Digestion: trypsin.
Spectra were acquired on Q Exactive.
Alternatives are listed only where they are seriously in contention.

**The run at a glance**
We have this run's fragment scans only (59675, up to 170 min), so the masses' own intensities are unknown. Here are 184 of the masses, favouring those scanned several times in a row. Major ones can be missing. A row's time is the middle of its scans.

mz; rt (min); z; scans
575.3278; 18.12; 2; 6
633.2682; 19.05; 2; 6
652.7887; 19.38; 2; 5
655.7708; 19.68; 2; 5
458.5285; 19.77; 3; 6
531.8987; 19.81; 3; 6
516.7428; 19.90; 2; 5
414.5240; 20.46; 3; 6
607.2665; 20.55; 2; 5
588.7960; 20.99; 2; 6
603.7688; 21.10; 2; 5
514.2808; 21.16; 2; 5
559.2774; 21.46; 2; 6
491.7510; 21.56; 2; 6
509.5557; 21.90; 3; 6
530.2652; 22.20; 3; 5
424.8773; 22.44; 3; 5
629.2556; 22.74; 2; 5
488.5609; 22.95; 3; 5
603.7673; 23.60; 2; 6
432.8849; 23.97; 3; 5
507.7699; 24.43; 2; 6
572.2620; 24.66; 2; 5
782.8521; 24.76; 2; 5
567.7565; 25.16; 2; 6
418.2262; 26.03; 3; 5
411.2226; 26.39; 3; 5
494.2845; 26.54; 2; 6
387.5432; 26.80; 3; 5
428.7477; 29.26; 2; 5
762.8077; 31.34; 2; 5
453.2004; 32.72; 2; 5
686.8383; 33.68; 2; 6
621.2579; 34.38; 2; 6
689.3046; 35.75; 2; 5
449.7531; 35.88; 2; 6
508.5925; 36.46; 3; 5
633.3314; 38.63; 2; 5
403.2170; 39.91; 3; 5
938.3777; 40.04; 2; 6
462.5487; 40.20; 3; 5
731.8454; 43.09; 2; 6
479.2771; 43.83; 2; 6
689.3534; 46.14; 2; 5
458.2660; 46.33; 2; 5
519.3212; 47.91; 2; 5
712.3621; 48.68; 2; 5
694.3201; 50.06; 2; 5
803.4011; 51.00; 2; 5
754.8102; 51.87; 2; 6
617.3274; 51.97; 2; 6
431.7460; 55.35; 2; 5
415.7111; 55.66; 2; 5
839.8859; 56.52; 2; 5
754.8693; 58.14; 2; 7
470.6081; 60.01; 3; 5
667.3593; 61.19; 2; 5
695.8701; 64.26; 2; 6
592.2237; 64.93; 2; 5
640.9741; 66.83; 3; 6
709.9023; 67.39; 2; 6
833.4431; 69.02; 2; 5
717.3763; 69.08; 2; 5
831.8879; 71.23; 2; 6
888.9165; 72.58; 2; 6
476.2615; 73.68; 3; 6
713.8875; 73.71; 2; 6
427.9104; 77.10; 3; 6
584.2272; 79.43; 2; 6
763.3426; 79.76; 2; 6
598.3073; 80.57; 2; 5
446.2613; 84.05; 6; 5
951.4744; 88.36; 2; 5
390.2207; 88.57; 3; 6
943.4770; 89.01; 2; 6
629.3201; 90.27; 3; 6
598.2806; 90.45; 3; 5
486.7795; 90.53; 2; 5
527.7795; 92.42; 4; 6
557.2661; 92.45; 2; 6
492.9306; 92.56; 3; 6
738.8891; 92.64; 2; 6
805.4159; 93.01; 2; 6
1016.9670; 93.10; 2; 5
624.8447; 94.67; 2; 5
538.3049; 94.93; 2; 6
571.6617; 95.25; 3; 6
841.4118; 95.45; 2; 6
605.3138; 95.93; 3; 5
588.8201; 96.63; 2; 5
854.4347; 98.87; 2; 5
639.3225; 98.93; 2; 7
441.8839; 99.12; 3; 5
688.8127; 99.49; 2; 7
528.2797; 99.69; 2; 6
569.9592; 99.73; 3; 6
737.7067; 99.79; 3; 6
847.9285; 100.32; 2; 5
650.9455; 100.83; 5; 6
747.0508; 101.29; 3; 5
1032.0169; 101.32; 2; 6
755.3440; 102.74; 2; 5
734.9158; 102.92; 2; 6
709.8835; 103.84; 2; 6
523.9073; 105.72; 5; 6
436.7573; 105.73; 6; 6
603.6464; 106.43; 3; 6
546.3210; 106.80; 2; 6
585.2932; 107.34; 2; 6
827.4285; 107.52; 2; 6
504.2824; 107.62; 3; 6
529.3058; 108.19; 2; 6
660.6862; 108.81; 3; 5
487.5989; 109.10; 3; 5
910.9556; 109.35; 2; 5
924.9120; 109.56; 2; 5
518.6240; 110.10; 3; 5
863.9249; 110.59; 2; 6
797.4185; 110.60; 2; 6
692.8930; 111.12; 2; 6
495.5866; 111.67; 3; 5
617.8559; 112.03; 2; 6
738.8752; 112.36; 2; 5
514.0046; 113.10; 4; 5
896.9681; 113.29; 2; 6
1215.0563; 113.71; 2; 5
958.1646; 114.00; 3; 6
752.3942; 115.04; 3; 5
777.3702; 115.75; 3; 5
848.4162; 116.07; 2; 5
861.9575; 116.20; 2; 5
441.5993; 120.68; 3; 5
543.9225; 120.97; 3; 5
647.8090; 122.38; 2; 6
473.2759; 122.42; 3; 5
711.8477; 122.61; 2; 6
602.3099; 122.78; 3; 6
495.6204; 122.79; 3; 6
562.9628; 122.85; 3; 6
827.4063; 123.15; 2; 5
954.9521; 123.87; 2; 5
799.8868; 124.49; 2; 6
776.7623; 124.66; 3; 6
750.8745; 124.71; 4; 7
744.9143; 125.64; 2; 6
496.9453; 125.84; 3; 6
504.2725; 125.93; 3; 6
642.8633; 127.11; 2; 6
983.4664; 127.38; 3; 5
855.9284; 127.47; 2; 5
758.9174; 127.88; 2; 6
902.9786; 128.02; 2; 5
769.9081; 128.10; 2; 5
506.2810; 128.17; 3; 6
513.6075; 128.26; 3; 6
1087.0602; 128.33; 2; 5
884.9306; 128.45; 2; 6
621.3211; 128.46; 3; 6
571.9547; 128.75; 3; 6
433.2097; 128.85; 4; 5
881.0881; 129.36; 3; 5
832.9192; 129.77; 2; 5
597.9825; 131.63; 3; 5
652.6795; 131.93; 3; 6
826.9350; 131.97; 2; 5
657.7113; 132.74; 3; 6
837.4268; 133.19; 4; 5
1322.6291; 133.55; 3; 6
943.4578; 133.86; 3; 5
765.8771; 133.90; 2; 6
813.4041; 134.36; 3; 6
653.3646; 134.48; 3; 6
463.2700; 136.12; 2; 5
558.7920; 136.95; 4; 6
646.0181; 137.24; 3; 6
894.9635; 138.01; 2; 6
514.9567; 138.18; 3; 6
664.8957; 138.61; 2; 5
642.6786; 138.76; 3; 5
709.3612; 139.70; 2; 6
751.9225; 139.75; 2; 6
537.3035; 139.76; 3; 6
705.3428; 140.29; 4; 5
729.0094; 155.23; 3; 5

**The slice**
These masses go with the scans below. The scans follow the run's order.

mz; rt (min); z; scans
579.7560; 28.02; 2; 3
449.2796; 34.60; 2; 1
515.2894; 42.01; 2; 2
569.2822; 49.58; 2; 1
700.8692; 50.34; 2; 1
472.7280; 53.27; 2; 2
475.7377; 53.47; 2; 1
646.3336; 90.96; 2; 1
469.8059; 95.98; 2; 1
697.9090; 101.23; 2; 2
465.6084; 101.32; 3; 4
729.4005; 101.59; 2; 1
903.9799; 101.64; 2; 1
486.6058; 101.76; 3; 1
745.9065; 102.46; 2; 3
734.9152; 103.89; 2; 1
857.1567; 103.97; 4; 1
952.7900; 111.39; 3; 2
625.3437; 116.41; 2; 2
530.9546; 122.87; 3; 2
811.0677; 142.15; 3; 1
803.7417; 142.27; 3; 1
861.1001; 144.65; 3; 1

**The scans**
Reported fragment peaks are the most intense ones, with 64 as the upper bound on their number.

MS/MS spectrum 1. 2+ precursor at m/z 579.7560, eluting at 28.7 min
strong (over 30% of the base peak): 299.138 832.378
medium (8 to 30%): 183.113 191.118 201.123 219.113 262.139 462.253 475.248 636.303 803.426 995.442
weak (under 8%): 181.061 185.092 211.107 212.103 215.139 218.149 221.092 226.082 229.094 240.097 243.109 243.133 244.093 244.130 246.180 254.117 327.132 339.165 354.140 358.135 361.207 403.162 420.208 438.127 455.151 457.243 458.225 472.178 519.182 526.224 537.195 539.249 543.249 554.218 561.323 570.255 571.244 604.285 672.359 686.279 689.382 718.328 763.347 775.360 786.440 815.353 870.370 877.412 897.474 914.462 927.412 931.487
Peptide: YYGGNENVDK
Confidence in the match: high, 99%
Annotated peaks: 221.092 (internal-YG); 226.082 (internal-NE-H2O); 229.094 (internal-GGN); 244.093 (internal-NE); 244.130 (y2-H2O); 262.139 (y2); 299.138 (a2); 327.132 (b2); 358.135 (internal-NEN); 361.207 (y3); 457.243 (y4-H2O); 458.225 (y4-NH3); 475.248 (y4); 571.244 (prec-NH3 2+); 604.285 (y5); 718.328 (y6); 775.360 (y7); 815.353 (y8-NH3); 832.378 (y8); 995.442 (y9)

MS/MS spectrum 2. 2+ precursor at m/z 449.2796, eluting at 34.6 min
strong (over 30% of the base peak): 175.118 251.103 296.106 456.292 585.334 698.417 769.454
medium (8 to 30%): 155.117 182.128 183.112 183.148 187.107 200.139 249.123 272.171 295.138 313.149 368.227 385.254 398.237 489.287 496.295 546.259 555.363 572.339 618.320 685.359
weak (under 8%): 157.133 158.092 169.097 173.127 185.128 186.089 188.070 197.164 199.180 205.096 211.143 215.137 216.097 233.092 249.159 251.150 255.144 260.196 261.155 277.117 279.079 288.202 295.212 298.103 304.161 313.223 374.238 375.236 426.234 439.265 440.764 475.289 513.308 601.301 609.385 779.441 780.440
Peptide: KAIEAPLR
Confidence in the match: high, 99%
Annotated peaks: 157.133 (internal-AI-CO); 158.092 (y1-NH3); 169.097 (internal-AP); 175.118 (y1); 182.128 (b2-H2O); 183.112 (b2-NH3); 183.148 (internal-PL-CO); 185.128 (internal-AI); 200.139 (b2); 211.143 (internal-PL); 288.202 (y2); 295.212 (b3-H2O); 313.223 (b3); 368.227 (y3-NH3); 385.254 (y3); 439.265 (y4-NH3); 440.764 (prec-NH3 2+); 456.292 (y4); 585.334 (y5); 698.417 (y6); 769.454 (y7)

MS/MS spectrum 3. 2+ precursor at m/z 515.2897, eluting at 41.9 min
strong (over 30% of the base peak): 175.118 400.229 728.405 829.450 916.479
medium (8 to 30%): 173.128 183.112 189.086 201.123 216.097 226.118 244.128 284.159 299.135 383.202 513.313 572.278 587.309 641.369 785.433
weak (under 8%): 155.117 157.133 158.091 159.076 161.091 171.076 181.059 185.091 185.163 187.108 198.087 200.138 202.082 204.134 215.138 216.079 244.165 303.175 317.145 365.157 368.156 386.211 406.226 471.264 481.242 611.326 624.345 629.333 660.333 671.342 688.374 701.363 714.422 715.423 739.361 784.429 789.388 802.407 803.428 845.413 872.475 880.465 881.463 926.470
Peptide: LSTSQIPQR
Confidence in the match: high, 99%
Annotated peaks: 158.091 (y1-NH3); 161.091 (internal-ST-CO); 171.076 (internal-ST-H2O); 173.128 (a2); 175.118 (y1); 183.112 (b2-H2O); 189.086 (internal-ST); 198.087 (internal-SQ-H2O); 201.123 (b2); 216.097 (internal-SQ); 226.118 (internal-PQ); 284.159 (b3-H2O); 299.135 (internal-TSQ-H2O); 303.175 (y2); 317.145 (internal-TSQ); 383.202 (y3-NH3); 400.229 (y3); 406.226 (y7-H2O 2+); 513.313 (y4); 624.345 (y5-NH3); 641.369 (y5); 728.405 (y6); 829.450 (y7); 916.479 (y8)

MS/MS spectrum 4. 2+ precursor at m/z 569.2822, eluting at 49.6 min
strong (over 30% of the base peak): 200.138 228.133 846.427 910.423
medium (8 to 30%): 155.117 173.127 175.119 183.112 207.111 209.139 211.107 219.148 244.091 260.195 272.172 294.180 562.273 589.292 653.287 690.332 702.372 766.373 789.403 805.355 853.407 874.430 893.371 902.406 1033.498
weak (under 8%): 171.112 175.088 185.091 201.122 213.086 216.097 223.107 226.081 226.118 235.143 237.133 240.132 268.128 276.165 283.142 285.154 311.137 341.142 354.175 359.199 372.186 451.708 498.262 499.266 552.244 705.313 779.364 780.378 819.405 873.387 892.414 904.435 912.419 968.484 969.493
Peptide: unknown

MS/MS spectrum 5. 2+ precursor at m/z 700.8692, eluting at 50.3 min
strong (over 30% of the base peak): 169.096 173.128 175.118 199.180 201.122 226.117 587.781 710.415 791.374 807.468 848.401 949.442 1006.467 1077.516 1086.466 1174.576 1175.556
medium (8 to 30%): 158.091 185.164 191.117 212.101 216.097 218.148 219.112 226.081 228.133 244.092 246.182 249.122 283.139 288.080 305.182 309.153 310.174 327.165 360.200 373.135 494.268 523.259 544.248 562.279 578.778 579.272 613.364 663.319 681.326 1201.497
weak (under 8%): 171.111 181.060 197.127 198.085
Peptide: LIPAGTGGATQQMR
Confidence in the match: high, 99%
Annotated peaks: 158.091 (y1-NH3); 169.096 (internal-PA); 175.118 (y1); 198.085 (internal-GTG-H2O); 199.180 (a2); 216.097 (internal-GTG); 226.117 (internal-PAG); 327.165 (internal-PAGT); 562.279 (y4); 578.778 (y12-H2O 2+); 579.272 (y12-NH3 2+); 587.781 (y12 2+); 663.319 (y5); 791.374 (y7); 848.401 (y8); 949.442 (y9); 1006.467 (y10); 1077.516 (y11); 1174.576 (y12)

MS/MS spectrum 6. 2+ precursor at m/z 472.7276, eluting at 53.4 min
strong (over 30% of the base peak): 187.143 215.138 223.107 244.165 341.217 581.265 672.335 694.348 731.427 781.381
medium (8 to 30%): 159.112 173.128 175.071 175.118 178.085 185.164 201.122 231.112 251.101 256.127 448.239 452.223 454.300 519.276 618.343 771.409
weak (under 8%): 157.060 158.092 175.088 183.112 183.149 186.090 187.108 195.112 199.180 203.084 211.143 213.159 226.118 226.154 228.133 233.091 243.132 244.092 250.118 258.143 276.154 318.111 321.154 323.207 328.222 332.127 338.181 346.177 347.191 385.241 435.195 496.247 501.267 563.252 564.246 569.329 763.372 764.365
Peptide: YSIENYR
Confidence in the match: high, 99%
Annotated peaks: 158.092 (y1-NH3); 175.118 (y1); 223.107 (a2); 233.091 (b2-H2O); 251.101 (b2); 321.154 (y2-NH3); 338.181 (y2); 346.177 (b3-H2O); 435.195 (y3-NH3); 452.223 (y3); 563.252 (y4-H2O); 581.265 (y4); 694.348 (y5); 763.372 (y6-H2O); 781.381 (y6)

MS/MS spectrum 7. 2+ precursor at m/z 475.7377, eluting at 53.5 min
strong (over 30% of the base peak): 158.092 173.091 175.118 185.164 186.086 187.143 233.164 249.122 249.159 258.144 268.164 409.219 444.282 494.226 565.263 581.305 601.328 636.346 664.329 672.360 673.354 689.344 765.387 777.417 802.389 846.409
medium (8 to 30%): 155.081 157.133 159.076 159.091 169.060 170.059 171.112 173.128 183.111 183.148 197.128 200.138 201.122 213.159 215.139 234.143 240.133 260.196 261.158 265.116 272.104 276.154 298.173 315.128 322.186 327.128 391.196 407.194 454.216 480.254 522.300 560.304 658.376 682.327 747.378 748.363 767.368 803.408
Peptide: NAENLSFR
Confidence in the match: fairly high, 95%
Annotated peaks: 158.092 (a2); 169.060 (b2-NH3); 175.118 (y1); 186.086 (b2); 315.128 (b3); 322.186 (y2); 409.219 (y3); 522.300 (y4); 636.346 (y5); 747.378 (y6-H2O); 748.363 (y6-NH3); 765.387 (y6)

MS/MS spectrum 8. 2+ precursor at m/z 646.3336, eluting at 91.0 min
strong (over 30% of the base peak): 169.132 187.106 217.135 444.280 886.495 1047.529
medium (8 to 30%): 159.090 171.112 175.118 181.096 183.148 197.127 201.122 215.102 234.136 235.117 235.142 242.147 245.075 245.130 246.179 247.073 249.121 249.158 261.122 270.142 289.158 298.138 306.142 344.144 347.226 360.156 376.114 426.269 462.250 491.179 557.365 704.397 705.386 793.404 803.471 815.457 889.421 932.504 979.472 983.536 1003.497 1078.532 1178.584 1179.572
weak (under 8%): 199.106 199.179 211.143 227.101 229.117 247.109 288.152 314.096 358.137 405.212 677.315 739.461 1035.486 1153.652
Peptide: IMDEVM(+15.99)IPTVK
Confidence in the match: high, 99%
Annotated peaks: 217.135 (a2); 245.130 (b2); 246.179 (y2); 344.144 (internal-DEV); 347.226 (y3); 360.156 (b3); 376.114 (internal-MDE); 426.269 (y4-H2O); 444.280 (y4); 491.179 (internal-DEVM(+15.99)); 557.365 (y5); 704.397 (y6); 739.461 (y7-CH4SO); 803.471 (y7); 932.504 (y8); 983.536 (y9-CH4SO); 1047.529 (y9); 1178.584 (y10)

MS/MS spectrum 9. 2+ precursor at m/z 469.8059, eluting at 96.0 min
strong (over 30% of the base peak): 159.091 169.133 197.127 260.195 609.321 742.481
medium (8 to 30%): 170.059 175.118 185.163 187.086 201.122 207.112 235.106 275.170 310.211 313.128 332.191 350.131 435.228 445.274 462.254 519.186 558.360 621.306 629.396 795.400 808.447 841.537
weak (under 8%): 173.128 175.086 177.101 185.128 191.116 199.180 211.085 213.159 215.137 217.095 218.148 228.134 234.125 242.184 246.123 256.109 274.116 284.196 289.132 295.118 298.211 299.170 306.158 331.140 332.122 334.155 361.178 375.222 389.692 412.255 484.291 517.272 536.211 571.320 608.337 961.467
Peptide: PVLAILGGAK
Confidence in the match: high, 99%
Annotated peaks: 169.133 (a2); 197.127 (b2); 201.122 (y2-NH3); 218.148 (y2); 228.134 (internal-LGG); 275.170 (y3); 284.196 (internal-VLA); 298.211 (internal-LAI); 299.170 (internal-LGGA); 310.211 (b3); 332.191 (y4); 445.274 (y5); 558.360 (y6); 629.396 (y7); 742.481 (y8); 841.537 (y9)

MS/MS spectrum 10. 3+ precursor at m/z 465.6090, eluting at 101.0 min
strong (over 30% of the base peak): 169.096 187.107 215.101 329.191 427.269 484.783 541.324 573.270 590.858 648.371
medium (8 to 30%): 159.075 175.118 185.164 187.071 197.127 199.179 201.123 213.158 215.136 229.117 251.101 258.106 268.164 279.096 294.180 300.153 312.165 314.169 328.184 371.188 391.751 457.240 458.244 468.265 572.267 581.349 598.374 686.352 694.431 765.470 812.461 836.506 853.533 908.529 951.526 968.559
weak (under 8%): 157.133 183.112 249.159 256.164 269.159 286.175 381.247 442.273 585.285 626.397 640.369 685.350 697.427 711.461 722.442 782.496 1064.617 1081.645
Peptide: VDVLDAALLRPGR
Confidence in the match: high, 99%
Annotated peaks: 159.075 (internal-DA-CO); 175.118 (y1); 185.164 (internal-VL-CO); 187.071 (internal-DA); 187.107 (a2); 201.123 (internal-LD-CO); 213.158 (internal-VL); 215.101 (b2); 229.117 (internal-LD); 256.164 (internal-AAL); 258.106 (internal-DAA); 286.175 (a3); 300.153 (internal-LDA); 312.165 (y3-NH3); 314.169 (b3); 328.184 (internal-DVL); 329.191 (y3); 371.188 (internal-LDAA); 391.751 (y7 2+); 427.269 (y8 2+); 468.265 (y4-NH3); 484.783 (y9 2+); 541.324 (y10 2+); 581.349 (y5-NH3); 590.858 (y11 2+); 598.374 (y5); 648.371 (y12 2+); 694.431 (y6-NH3); 711.461 (y6); 765.470 (y7-NH3); 782.496 (y7); 836.506 (y8-NH3); 853.533 (y8); 951.526 (y9-NH3); 968.559 (y9); 1064.617 (y10-NH3); 1081.645 (y10)

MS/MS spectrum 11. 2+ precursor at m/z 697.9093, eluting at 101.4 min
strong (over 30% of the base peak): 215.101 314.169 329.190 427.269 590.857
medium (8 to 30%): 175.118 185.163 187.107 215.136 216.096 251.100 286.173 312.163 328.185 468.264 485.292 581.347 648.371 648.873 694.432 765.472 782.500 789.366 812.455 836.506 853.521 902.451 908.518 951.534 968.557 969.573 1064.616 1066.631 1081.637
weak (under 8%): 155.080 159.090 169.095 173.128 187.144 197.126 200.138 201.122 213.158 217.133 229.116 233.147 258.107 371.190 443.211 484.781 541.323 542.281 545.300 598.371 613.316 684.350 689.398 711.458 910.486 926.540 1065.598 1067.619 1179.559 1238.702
Same neutral mass as scan 10, at another charge and at about the same time. The peaks in common include that scan's y8, y8 2+, y9, y9 2+, y10, y10 2+, y11 2+ and y12 2+.
Peptide: VDVLDAALLRPGR
Confidence in the match: high, 99%
Annotated peaks: 155.080 (internal-PG); 175.118 (y1); 185.163 (internal-VL-CO); 187.107 (a2); 201.122 (internal-LD-CO); 213.158 (internal-VL); 215.101 (b2); 229.116 (internal-LD); 258.107 (internal-DAA); 286.173 (a3); 312.163 (y3-NH3); 314.169 (b3); 328.185 (internal-DVL); 329.190 (y3); 371.190 (internal-LDAA); 427.269 (y8 2+); 443.211 (internal-DVLD); 468.264 (y4-NH3); 484.781 (y9 2+); 485.292 (y4); 541.323 (y10 2+); 542.281 (b5); 581.347 (y5-NH3); 590.857 (y11 2+); 598.371 (y5); 613.316 (b6); 648.371 (y12 2+); 648.873 (y12 2+ 13C); 684.350 (b7); 689.398 (prec-NH3 2+); 694.432 (y6-NH3); 711.458 (y6); 765.472 (y7-NH3); 782.500 (y7); 836.506 (y8-NH3); 853.521 (y8); 951.534 (y9-NH3); 968.557 (y9); 1064.616 (y10-NH3); 1081.637 (y10)

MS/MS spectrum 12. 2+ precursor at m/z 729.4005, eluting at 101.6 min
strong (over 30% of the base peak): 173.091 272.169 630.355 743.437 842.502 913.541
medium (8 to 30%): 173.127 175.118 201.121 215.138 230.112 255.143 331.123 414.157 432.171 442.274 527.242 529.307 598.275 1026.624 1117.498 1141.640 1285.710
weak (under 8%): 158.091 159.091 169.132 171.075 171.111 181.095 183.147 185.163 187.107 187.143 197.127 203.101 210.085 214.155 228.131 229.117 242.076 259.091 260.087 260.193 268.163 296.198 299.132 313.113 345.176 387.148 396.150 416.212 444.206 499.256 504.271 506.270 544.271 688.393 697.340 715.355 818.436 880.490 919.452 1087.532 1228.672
Peptide: TAGSDIAVITSGIPR
Confidence in the match: high, 99%
Annotated peaks: 158.091 (y1-NH3); 171.111 (internal-AV); 173.091 (b2); 175.118 (y1); 187.143 (internal-IT-CO); 197.127 (internal-IT-H2O); 201.121 (internal-DI-CO); 215.138 (internal-IT); 229.117 (internal-DI); 230.112 (b3); 242.076 (internal-GSD-H2O); 255.143 (y2-NH3); 260.087 (internal-GSD); 268.163 (internal-GIP); 272.169 (y2); 299.132 (b4-H2O); 331.123 (internal-AGSD); 414.157 (b5-H2O); 432.171 (b5); 442.274 (y4); 527.242 (b6-H2O); 529.307 (y5); 598.275 (b7-H2O); 630.355 (y6); 697.340 (b8-H2O); 715.355 (b8); 743.437 (y7); 842.502 (y8); 913.541 (y9); 1026.624 (y10); 1141.640 (y11); 1228.672 (y12); 1285.710 (y13)

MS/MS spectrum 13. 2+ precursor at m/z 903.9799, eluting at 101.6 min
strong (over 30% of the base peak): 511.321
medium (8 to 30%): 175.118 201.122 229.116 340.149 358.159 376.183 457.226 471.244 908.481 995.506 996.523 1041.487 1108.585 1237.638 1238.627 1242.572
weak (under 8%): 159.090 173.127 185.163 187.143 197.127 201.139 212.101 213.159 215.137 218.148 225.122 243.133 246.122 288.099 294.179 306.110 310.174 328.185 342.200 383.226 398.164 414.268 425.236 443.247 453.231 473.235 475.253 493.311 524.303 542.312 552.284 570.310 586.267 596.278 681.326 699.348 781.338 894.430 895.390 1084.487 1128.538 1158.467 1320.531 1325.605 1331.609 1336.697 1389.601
Peptide: ELDLVEISPNADPPVAK
Confidence in the match: high, 99%
Annotated peaks: 185.163 (internal-LV-CO); 197.127 (internal-PV); 201.122 (y2-NH3); 212.101 (internal-PN); 213.159 (internal-LV); 215.137 (a2); 218.148 (y2); 225.122 (b2-H2O); 229.116 (internal-LD); 243.133 (b2); 294.179 (internal-PPV); 328.185 (internal-DLV); 340.149 (b3-H2O); 342.200 (internal-LDL); 358.159 (b3); 398.164 (internal-PNAD); 414.268 (y4); 443.247 (a4); 453.231 (b4-H2O); 457.226 (internal-DLVE); 471.244 (b4); 511.321 (y5); 542.312 (a5); 570.310 (b5); 699.348 (b6); 908.481 (y9); 995.506 (y10); 996.523 (b9); 1108.585 (y11); 1237.638 (y12); 1336.697 (y13)

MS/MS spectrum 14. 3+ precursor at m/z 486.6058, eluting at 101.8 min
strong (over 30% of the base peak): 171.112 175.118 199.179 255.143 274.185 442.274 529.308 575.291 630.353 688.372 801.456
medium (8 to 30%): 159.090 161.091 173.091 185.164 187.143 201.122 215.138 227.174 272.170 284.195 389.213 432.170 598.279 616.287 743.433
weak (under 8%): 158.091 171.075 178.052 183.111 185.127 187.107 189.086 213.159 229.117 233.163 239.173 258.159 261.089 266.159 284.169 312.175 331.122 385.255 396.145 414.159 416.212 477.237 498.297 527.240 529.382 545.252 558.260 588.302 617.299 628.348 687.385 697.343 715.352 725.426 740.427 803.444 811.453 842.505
The same neutral mass as scan 12, in a different charge state and at about the same time. The peaks in common include that scan's b8, y1, y2, y4, y5, y6, y7 and y8.
Peptide: TAGSDIAVITSGIPR
Confidence in the match: fairly high, 90%
Annotated peaks: 158.091 (y1-NH3); 173.091 (b2); 175.118 (y1); 255.143 (y2-NH3); 272.170 (y2); 284.195 (internal-IAV); 331.122 (internal-AGSD); 385.255 (y3); 414.159 (b5-H2O); 432.170 (b5); 442.274 (y4); 527.240 (b6-H2O); 529.308 (y5); 545.252 (b6); 598.279 (b7-H2O); 616.287 (b7); 630.353 (y6); 697.343 (b8-H2O); 715.352 (b8); 725.426 (y7-H2O); 743.433 (y7); 842.505 (y8)

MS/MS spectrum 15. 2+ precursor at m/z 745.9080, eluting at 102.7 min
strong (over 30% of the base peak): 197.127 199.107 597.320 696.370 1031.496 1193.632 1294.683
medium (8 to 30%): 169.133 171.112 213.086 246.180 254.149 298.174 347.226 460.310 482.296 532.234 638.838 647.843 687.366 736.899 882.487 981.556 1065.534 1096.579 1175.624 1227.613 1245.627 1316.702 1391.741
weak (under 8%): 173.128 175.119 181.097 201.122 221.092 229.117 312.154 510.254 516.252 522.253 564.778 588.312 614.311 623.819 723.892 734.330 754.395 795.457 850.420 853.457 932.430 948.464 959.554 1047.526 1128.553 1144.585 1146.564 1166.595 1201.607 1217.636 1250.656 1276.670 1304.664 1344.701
Peptide: VPTPDVSVVDLTVK and a sodium ion in place of a proton (+21.982 Da), position not fixed by the fragments
Confidence in the match: fairly high, 90%
Annotated peaks: 169.133 (a2); 171.112 (internal-PT-CO); 173.128 (internal-TV-CO); 181.097 (internal-PT-H2O); 197.127 (b2); 199.107 (internal-PT); 201.122 (internal-TV); 213.086 (internal-PD); 246.180 (y2); 298.174 (b3); 312.154 (internal-PDV); 347.226 (y3); 460.310 (y4); 510.254 (b5); 588.312 (y11-H2O 2+); 597.320 (y5); 638.838 (y12-H2O 2+); 647.843 (y12 2+); 687.366 (y13-H2O 2+); 696.370 (y13 2+); 736.899 (prec-H2O 2+); 795.457 (y7); 882.487 (y8); 981.556 (y9); 1031.496 (b10); 1096.579 (y10); 1144.585 (b11); 1175.624 (y11-H2O); 1193.632 (y11); 1217.636 (a12); 1227.613 (b12-H2O); 1245.627 (b12); 1276.670 (y12-H2O); 1294.683 (y12); 1316.702 (a13); 1344.701 (b13); 1391.741 (y13)

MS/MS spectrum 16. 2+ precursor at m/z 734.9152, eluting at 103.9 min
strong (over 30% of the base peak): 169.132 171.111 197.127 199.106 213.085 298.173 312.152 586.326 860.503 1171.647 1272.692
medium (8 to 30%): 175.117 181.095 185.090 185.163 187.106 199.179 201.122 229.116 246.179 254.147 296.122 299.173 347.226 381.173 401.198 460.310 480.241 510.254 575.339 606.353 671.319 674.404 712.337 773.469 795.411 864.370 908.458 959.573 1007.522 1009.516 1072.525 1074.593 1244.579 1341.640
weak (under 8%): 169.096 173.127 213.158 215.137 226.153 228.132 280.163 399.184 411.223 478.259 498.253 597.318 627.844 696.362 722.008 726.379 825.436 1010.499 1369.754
Relative to scan 15, this peptide measures about 21.99 Da lighter. The peaks in common include scan 15's b2, b3, b5, y2, y3 and y4. Shifted by that mass: that scan's b10 to 1009.516, y5 to 575.339, y7 to 773.469, y8 to 860.503, y9 to 959.573.
Peptide: VPTPDVSVVDLTVK
Confidence in the match: high, 99%
Annotated peaks: 169.096 (internal-VS-H2O); 169.132 (a2); 171.111 (internal-PT-CO); 173.127 (internal-TV-CO); 181.095 (internal-PT-H2O); 185.090 (internal-PD-CO); 187.106 (internal-VS); 197.127 (b2); 199.106 (internal-PT); 201.122 (internal-TV); 213.085 (internal-PD); 215.137 (internal-LT); 229.116 (internal-DL); 246.179 (y2); 280.163 (b3-H2O); 298.173 (b3); 312.152 (internal-PDV); 347.226 (y3); 399.184 (internal-PDVS); 401.198 (internal-DVSV); 460.310 (y4); 498.253 (internal-PDVSV); 510.254 (b5); 575.339 (y5); 586.326 (y11 2+); 597.318 (internal-PDVSVV); 627.844 (y12-H2O 2+); 674.404 (y6); 696.362 (b7); 773.469 (y7); 795.411 (b8); 860.503 (y8); 959.573 (y9); 1009.516 (b10); 1074.593 (y10); 1171.647 (y11); 1272.692 (y12); 1369.754 (y13)

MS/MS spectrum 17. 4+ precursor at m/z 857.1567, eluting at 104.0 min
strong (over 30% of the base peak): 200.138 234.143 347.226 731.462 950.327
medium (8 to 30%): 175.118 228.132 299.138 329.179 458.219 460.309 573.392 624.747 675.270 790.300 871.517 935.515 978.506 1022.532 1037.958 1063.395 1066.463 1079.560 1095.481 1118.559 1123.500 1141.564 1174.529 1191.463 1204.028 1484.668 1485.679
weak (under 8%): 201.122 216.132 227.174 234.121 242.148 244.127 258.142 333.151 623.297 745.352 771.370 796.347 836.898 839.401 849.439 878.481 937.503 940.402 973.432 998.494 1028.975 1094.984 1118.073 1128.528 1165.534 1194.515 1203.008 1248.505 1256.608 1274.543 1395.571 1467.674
Peptide: KEAESC(+57.02)DC(+57.02)LQGFQISHSLGGGTGAGM(+15.99)GTLLISK
Confidence in the match: fairly high, 90%
Annotated peaks: 216.132 (y2-H2O); 228.132 (internal-LGG); 234.143 (y2); 258.142 (b2); 329.179 (b3); 333.151 (internal-QGF); 347.226 (y3); 458.219 (b4); 460.309 (y4); 573.392 (y5); 731.462 (y7); 871.517 (y9-CH4SO); 935.515 (y9); 1274.543 (b25 2+)

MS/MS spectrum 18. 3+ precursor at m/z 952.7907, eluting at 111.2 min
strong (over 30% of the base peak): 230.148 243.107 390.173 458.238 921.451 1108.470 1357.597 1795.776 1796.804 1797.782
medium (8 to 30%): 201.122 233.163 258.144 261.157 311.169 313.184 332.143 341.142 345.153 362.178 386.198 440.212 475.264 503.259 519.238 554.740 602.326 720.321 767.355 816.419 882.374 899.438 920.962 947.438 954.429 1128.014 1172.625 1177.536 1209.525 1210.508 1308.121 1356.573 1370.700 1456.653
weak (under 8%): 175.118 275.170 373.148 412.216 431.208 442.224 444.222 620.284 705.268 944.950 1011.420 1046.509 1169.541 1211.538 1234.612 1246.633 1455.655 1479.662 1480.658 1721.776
Peptide: not identified

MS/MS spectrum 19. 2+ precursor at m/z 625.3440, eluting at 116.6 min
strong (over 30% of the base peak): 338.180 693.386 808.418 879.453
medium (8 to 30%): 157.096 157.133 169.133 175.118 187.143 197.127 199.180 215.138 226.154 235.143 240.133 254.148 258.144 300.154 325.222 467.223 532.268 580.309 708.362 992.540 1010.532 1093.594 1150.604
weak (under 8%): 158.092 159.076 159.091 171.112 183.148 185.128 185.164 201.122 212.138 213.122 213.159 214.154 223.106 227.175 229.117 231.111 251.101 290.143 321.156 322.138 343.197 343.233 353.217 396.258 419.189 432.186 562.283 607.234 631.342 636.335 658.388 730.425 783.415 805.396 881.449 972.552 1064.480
Peptide: VGTIADLIEYR
Confidence in the match: high, 99%
Annotated peaks: 157.096 (b2); 157.133 (internal-IA-CO); 158.092 (y1-NH3); 159.076 (internal-GT); 175.118 (y1); 185.128 (internal-IA); 187.143 (internal-TI-CO); 197.127 (internal-TI-H2O); 199.180 (internal-LI-CO); 201.122 (internal-DL-CO); 215.138 (internal-TI); 227.175 (internal-LI); 229.117 (internal-DL); 240.133 (b3-H2O); 258.144 (b3); 300.154 (internal-IAD); 321.156 (y2-NH3); 338.180 (y2); 343.197 (internal-GTIA); 353.217 (b4-H2O); 467.223 (y3); 580.309 (y4); 693.386 (y5); 808.418 (y6); 879.453 (y7); 992.540 (y8); 1093.594 (y9); 1150.604 (y10)

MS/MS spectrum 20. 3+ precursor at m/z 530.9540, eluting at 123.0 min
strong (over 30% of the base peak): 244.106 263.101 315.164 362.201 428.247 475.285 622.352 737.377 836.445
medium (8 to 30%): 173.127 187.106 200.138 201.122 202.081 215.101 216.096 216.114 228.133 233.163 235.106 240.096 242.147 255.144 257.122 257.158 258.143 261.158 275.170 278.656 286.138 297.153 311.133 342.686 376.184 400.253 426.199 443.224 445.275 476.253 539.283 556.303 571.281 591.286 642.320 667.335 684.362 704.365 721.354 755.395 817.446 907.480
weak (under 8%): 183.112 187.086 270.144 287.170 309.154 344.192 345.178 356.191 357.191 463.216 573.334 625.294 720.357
Peptide: ISNLQQAVDFISQK
Confidence in the match: high, 99%
Annotated peaks: 173.127 (a2); 183.112 (b2-H2O); 187.106 (internal-VD-CO); 200.138 (internal-NL-CO); 201.122 (b2); 202.081 (internal-SN); 215.101 (internal-VD); 216.096 (internal-SQ); 228.133 (internal-NL); 233.163 (internal-FI-CO); 235.106 (internal-DF-CO); 242.147 (internal-LQ); 257.122 (internal-QQ); 257.158 (y2-H2O); 258.143 (y2-NH3); 261.158 (internal-FI); 263.101 (internal-DF); 275.170 (y2); 286.138 (internal-AVD); 287.170 (a3); 297.153 (b3-H2O); 315.164 (b3); 344.192 (y3-H2O); 345.178 (y3-NH3); 356.191 (internal-NLQ); 362.201 (y3); 376.184 (internal-DFI); 400.253 (a4); 428.247 (b4); 443.224 (internal-SNLQ); 463.216 (internal-DFIS); 475.285 (y4); 539.283 (b5-NH3); 556.303 (b5); 622.352 (y5); 667.335 (b6-NH3); 684.362 (b6); 720.357 (y6-NH3); 737.377 (y6); 755.395 (b7); 836.445 (y7); 907.480 (y8)
Likely also present: GWLLDGFPR (2+), giving 244.106 (b2); 357.191 (b3); 591.286 (y5); 642.320 (b6); 704.365 (y6); 817.446 (y7)

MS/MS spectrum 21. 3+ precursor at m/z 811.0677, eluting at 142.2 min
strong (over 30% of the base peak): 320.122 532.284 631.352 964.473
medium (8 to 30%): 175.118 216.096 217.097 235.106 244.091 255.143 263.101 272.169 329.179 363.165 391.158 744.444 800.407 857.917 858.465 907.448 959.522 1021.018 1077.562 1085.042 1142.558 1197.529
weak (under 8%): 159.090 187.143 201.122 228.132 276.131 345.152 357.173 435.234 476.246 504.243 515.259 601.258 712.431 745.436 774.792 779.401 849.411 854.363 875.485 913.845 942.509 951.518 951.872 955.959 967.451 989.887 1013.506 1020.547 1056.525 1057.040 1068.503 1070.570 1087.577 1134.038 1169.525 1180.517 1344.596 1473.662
Peptide: FDGALNVDITEFQTNLVPYPR plus a sodium ion in place of a proton (+21.982 Da), site not determined
Confidence in the match: low, 60%
Runners-up: FDGAINVDITEFQTNLVPYPR, carrying a sodium ion in place of a proton (+21.982 Da) at an undetermined site (very low, 15%); FDGALNVDLTEFQTNLVPYPR and a sodium ion in place of a proton (+21.982 Da), position not fixed by the fragments (very low, 15%)
Annotated peaks under the best match: 175.118 (y1); 216.096 (internal-TN); 228.132 (internal-LN); 235.106 (a2); 244.091 (internal-DGA); 255.143 (y2-NH3); 263.101 (b2); 272.169 (y2); 276.131 (internal-FQ); 320.122 (b3); 329.179 (internal-TNL); 357.173 (internal-DGAL); 363.165 (a4); 391.158 (b4); 435.234 (y3); 476.246 (a5); 504.243 (b5); 515.259 (y4-NH3); 532.284 (y4); 601.258 (b6-NH3); 631.352 (y5); 849.411 (y14-NH3 2+); 854.363 (b8); 857.917 (y14 2+); 907.448 (y15 2+); 955.959 (y16-NH3 2+); 959.522 (y8); 964.473 (y16 2+); 967.451 (b9); 1021.018 (y17 2+); 1056.525 (y18 2+); 1085.042 (y19 2+); 1087.577 (y9); 1134.038 (y20-NH3 2+); 1142.558 (y20 2+); 1197.529 (b11); 1344.596 (b12)

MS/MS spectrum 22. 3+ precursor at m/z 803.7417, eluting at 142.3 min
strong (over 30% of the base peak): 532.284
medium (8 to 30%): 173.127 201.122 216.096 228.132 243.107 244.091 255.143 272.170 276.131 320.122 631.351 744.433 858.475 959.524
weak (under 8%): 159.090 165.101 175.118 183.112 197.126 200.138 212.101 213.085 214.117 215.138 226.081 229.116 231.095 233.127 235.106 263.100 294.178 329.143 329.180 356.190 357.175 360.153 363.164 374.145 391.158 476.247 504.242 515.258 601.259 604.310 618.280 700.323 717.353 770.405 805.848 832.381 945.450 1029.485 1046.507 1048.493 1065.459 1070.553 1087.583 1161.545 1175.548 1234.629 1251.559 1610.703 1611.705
Peptide: FDGALNVDITEFQTNLVPYPR
Confidence in the match: low, 60%
Runners-up: FDGAINVDITEFQTNLVPYPR (very low, 20%); FDGALNVDLTEFQTNLVPYPR (very low, 20%)
Annotated peaks under the best match: 175.118 (y1); 197.126 (internal-VP); 200.138 (internal-LN-CO); 201.122 (internal-DI-CO); 213.085 (internal-TE-H2O); 214.117 (internal-NV); 215.138 (internal-IT); 216.096 (internal-TN); 228.132 (internal-LN); 229.116 (internal-DI); 231.095 (internal-TE); 235.106 (a2); 244.091 (internal-DGA); 255.143 (y2-NH3); 263.100 (b2); 272.170 (y2); 276.131 (internal-FQ); 320.122 (b3); 329.143 (internal-NVD); 329.180 (internal-TNL); 356.190 (internal-GALN); 357.175 (internal-DGAL); 363.164 (a4); 391.158 (b4); 476.247 (a5); 504.242 (b5); 515.258 (y4-NH3); 532.284 (y4); 601.259 (b6-NH3); 618.280 (b6); 631.351 (y5); 700.323 (b7-NH3); 717.353 (b7); 744.433 (y6); 832.381 (b8); 858.475 (y7); 959.524 (y8); 1029.485 (b10-NH3); 1046.507 (b10); 1070.553 (y9-NH3); 1087.583 (y9); 1175.548 (b11)

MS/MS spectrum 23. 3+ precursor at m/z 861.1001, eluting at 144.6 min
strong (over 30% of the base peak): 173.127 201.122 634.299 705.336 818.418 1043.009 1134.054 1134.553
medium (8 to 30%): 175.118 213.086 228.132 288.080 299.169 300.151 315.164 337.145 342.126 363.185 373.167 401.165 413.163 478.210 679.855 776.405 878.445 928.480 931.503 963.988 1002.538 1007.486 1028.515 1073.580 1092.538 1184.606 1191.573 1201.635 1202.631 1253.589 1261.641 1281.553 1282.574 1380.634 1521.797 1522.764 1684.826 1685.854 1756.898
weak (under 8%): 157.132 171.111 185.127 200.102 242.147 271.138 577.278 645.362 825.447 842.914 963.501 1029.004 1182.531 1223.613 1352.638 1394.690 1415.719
Peptide: no peptide assigned

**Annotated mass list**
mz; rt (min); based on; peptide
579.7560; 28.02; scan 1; YYGGNENVDK
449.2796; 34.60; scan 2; KAIEAPLR
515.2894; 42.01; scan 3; LSTSQIPQR
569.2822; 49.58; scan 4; unassigned
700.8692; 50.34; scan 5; LIPAGTGGATQQMR
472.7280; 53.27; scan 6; YSIENYR
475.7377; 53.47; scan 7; NAENLSFR
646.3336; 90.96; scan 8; IMDEVM(+15.99)IPTVK
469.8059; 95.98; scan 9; PVLAILGGAK
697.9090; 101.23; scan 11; VDVLDAALLRPGR
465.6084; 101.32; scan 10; VDVLDAALLRPGR
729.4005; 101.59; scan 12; TAGSDIAVITSGIPR
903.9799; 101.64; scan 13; ELDLVEISPNADPPVAK
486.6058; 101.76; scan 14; TAGSDIAVITSGIPR
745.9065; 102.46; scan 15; VPTPDVSVVDLTVK with a sodium ion in place of a proton (+21.982 Da); the site is not settled
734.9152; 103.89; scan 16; VPTPDVSVVDLTVK
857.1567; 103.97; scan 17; KEAESC(+57.02)DC(+57.02)LQGFQISHSLGGGTGAGM(+15.99)GTLLISK
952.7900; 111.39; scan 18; unassigned
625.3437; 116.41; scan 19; VGTIADLIEYR
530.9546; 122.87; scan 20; ISNLQQAVDFISQK
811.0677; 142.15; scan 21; FDGALNVDITEFQTNLVPYPR, carrying a sodium ion in place of a proton (+21.982 Da) at an undetermined site (I or L uncertain)
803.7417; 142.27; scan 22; FDGALNVDITEFQTNLVPYPR (I or L uncertain)
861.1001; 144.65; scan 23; unassigned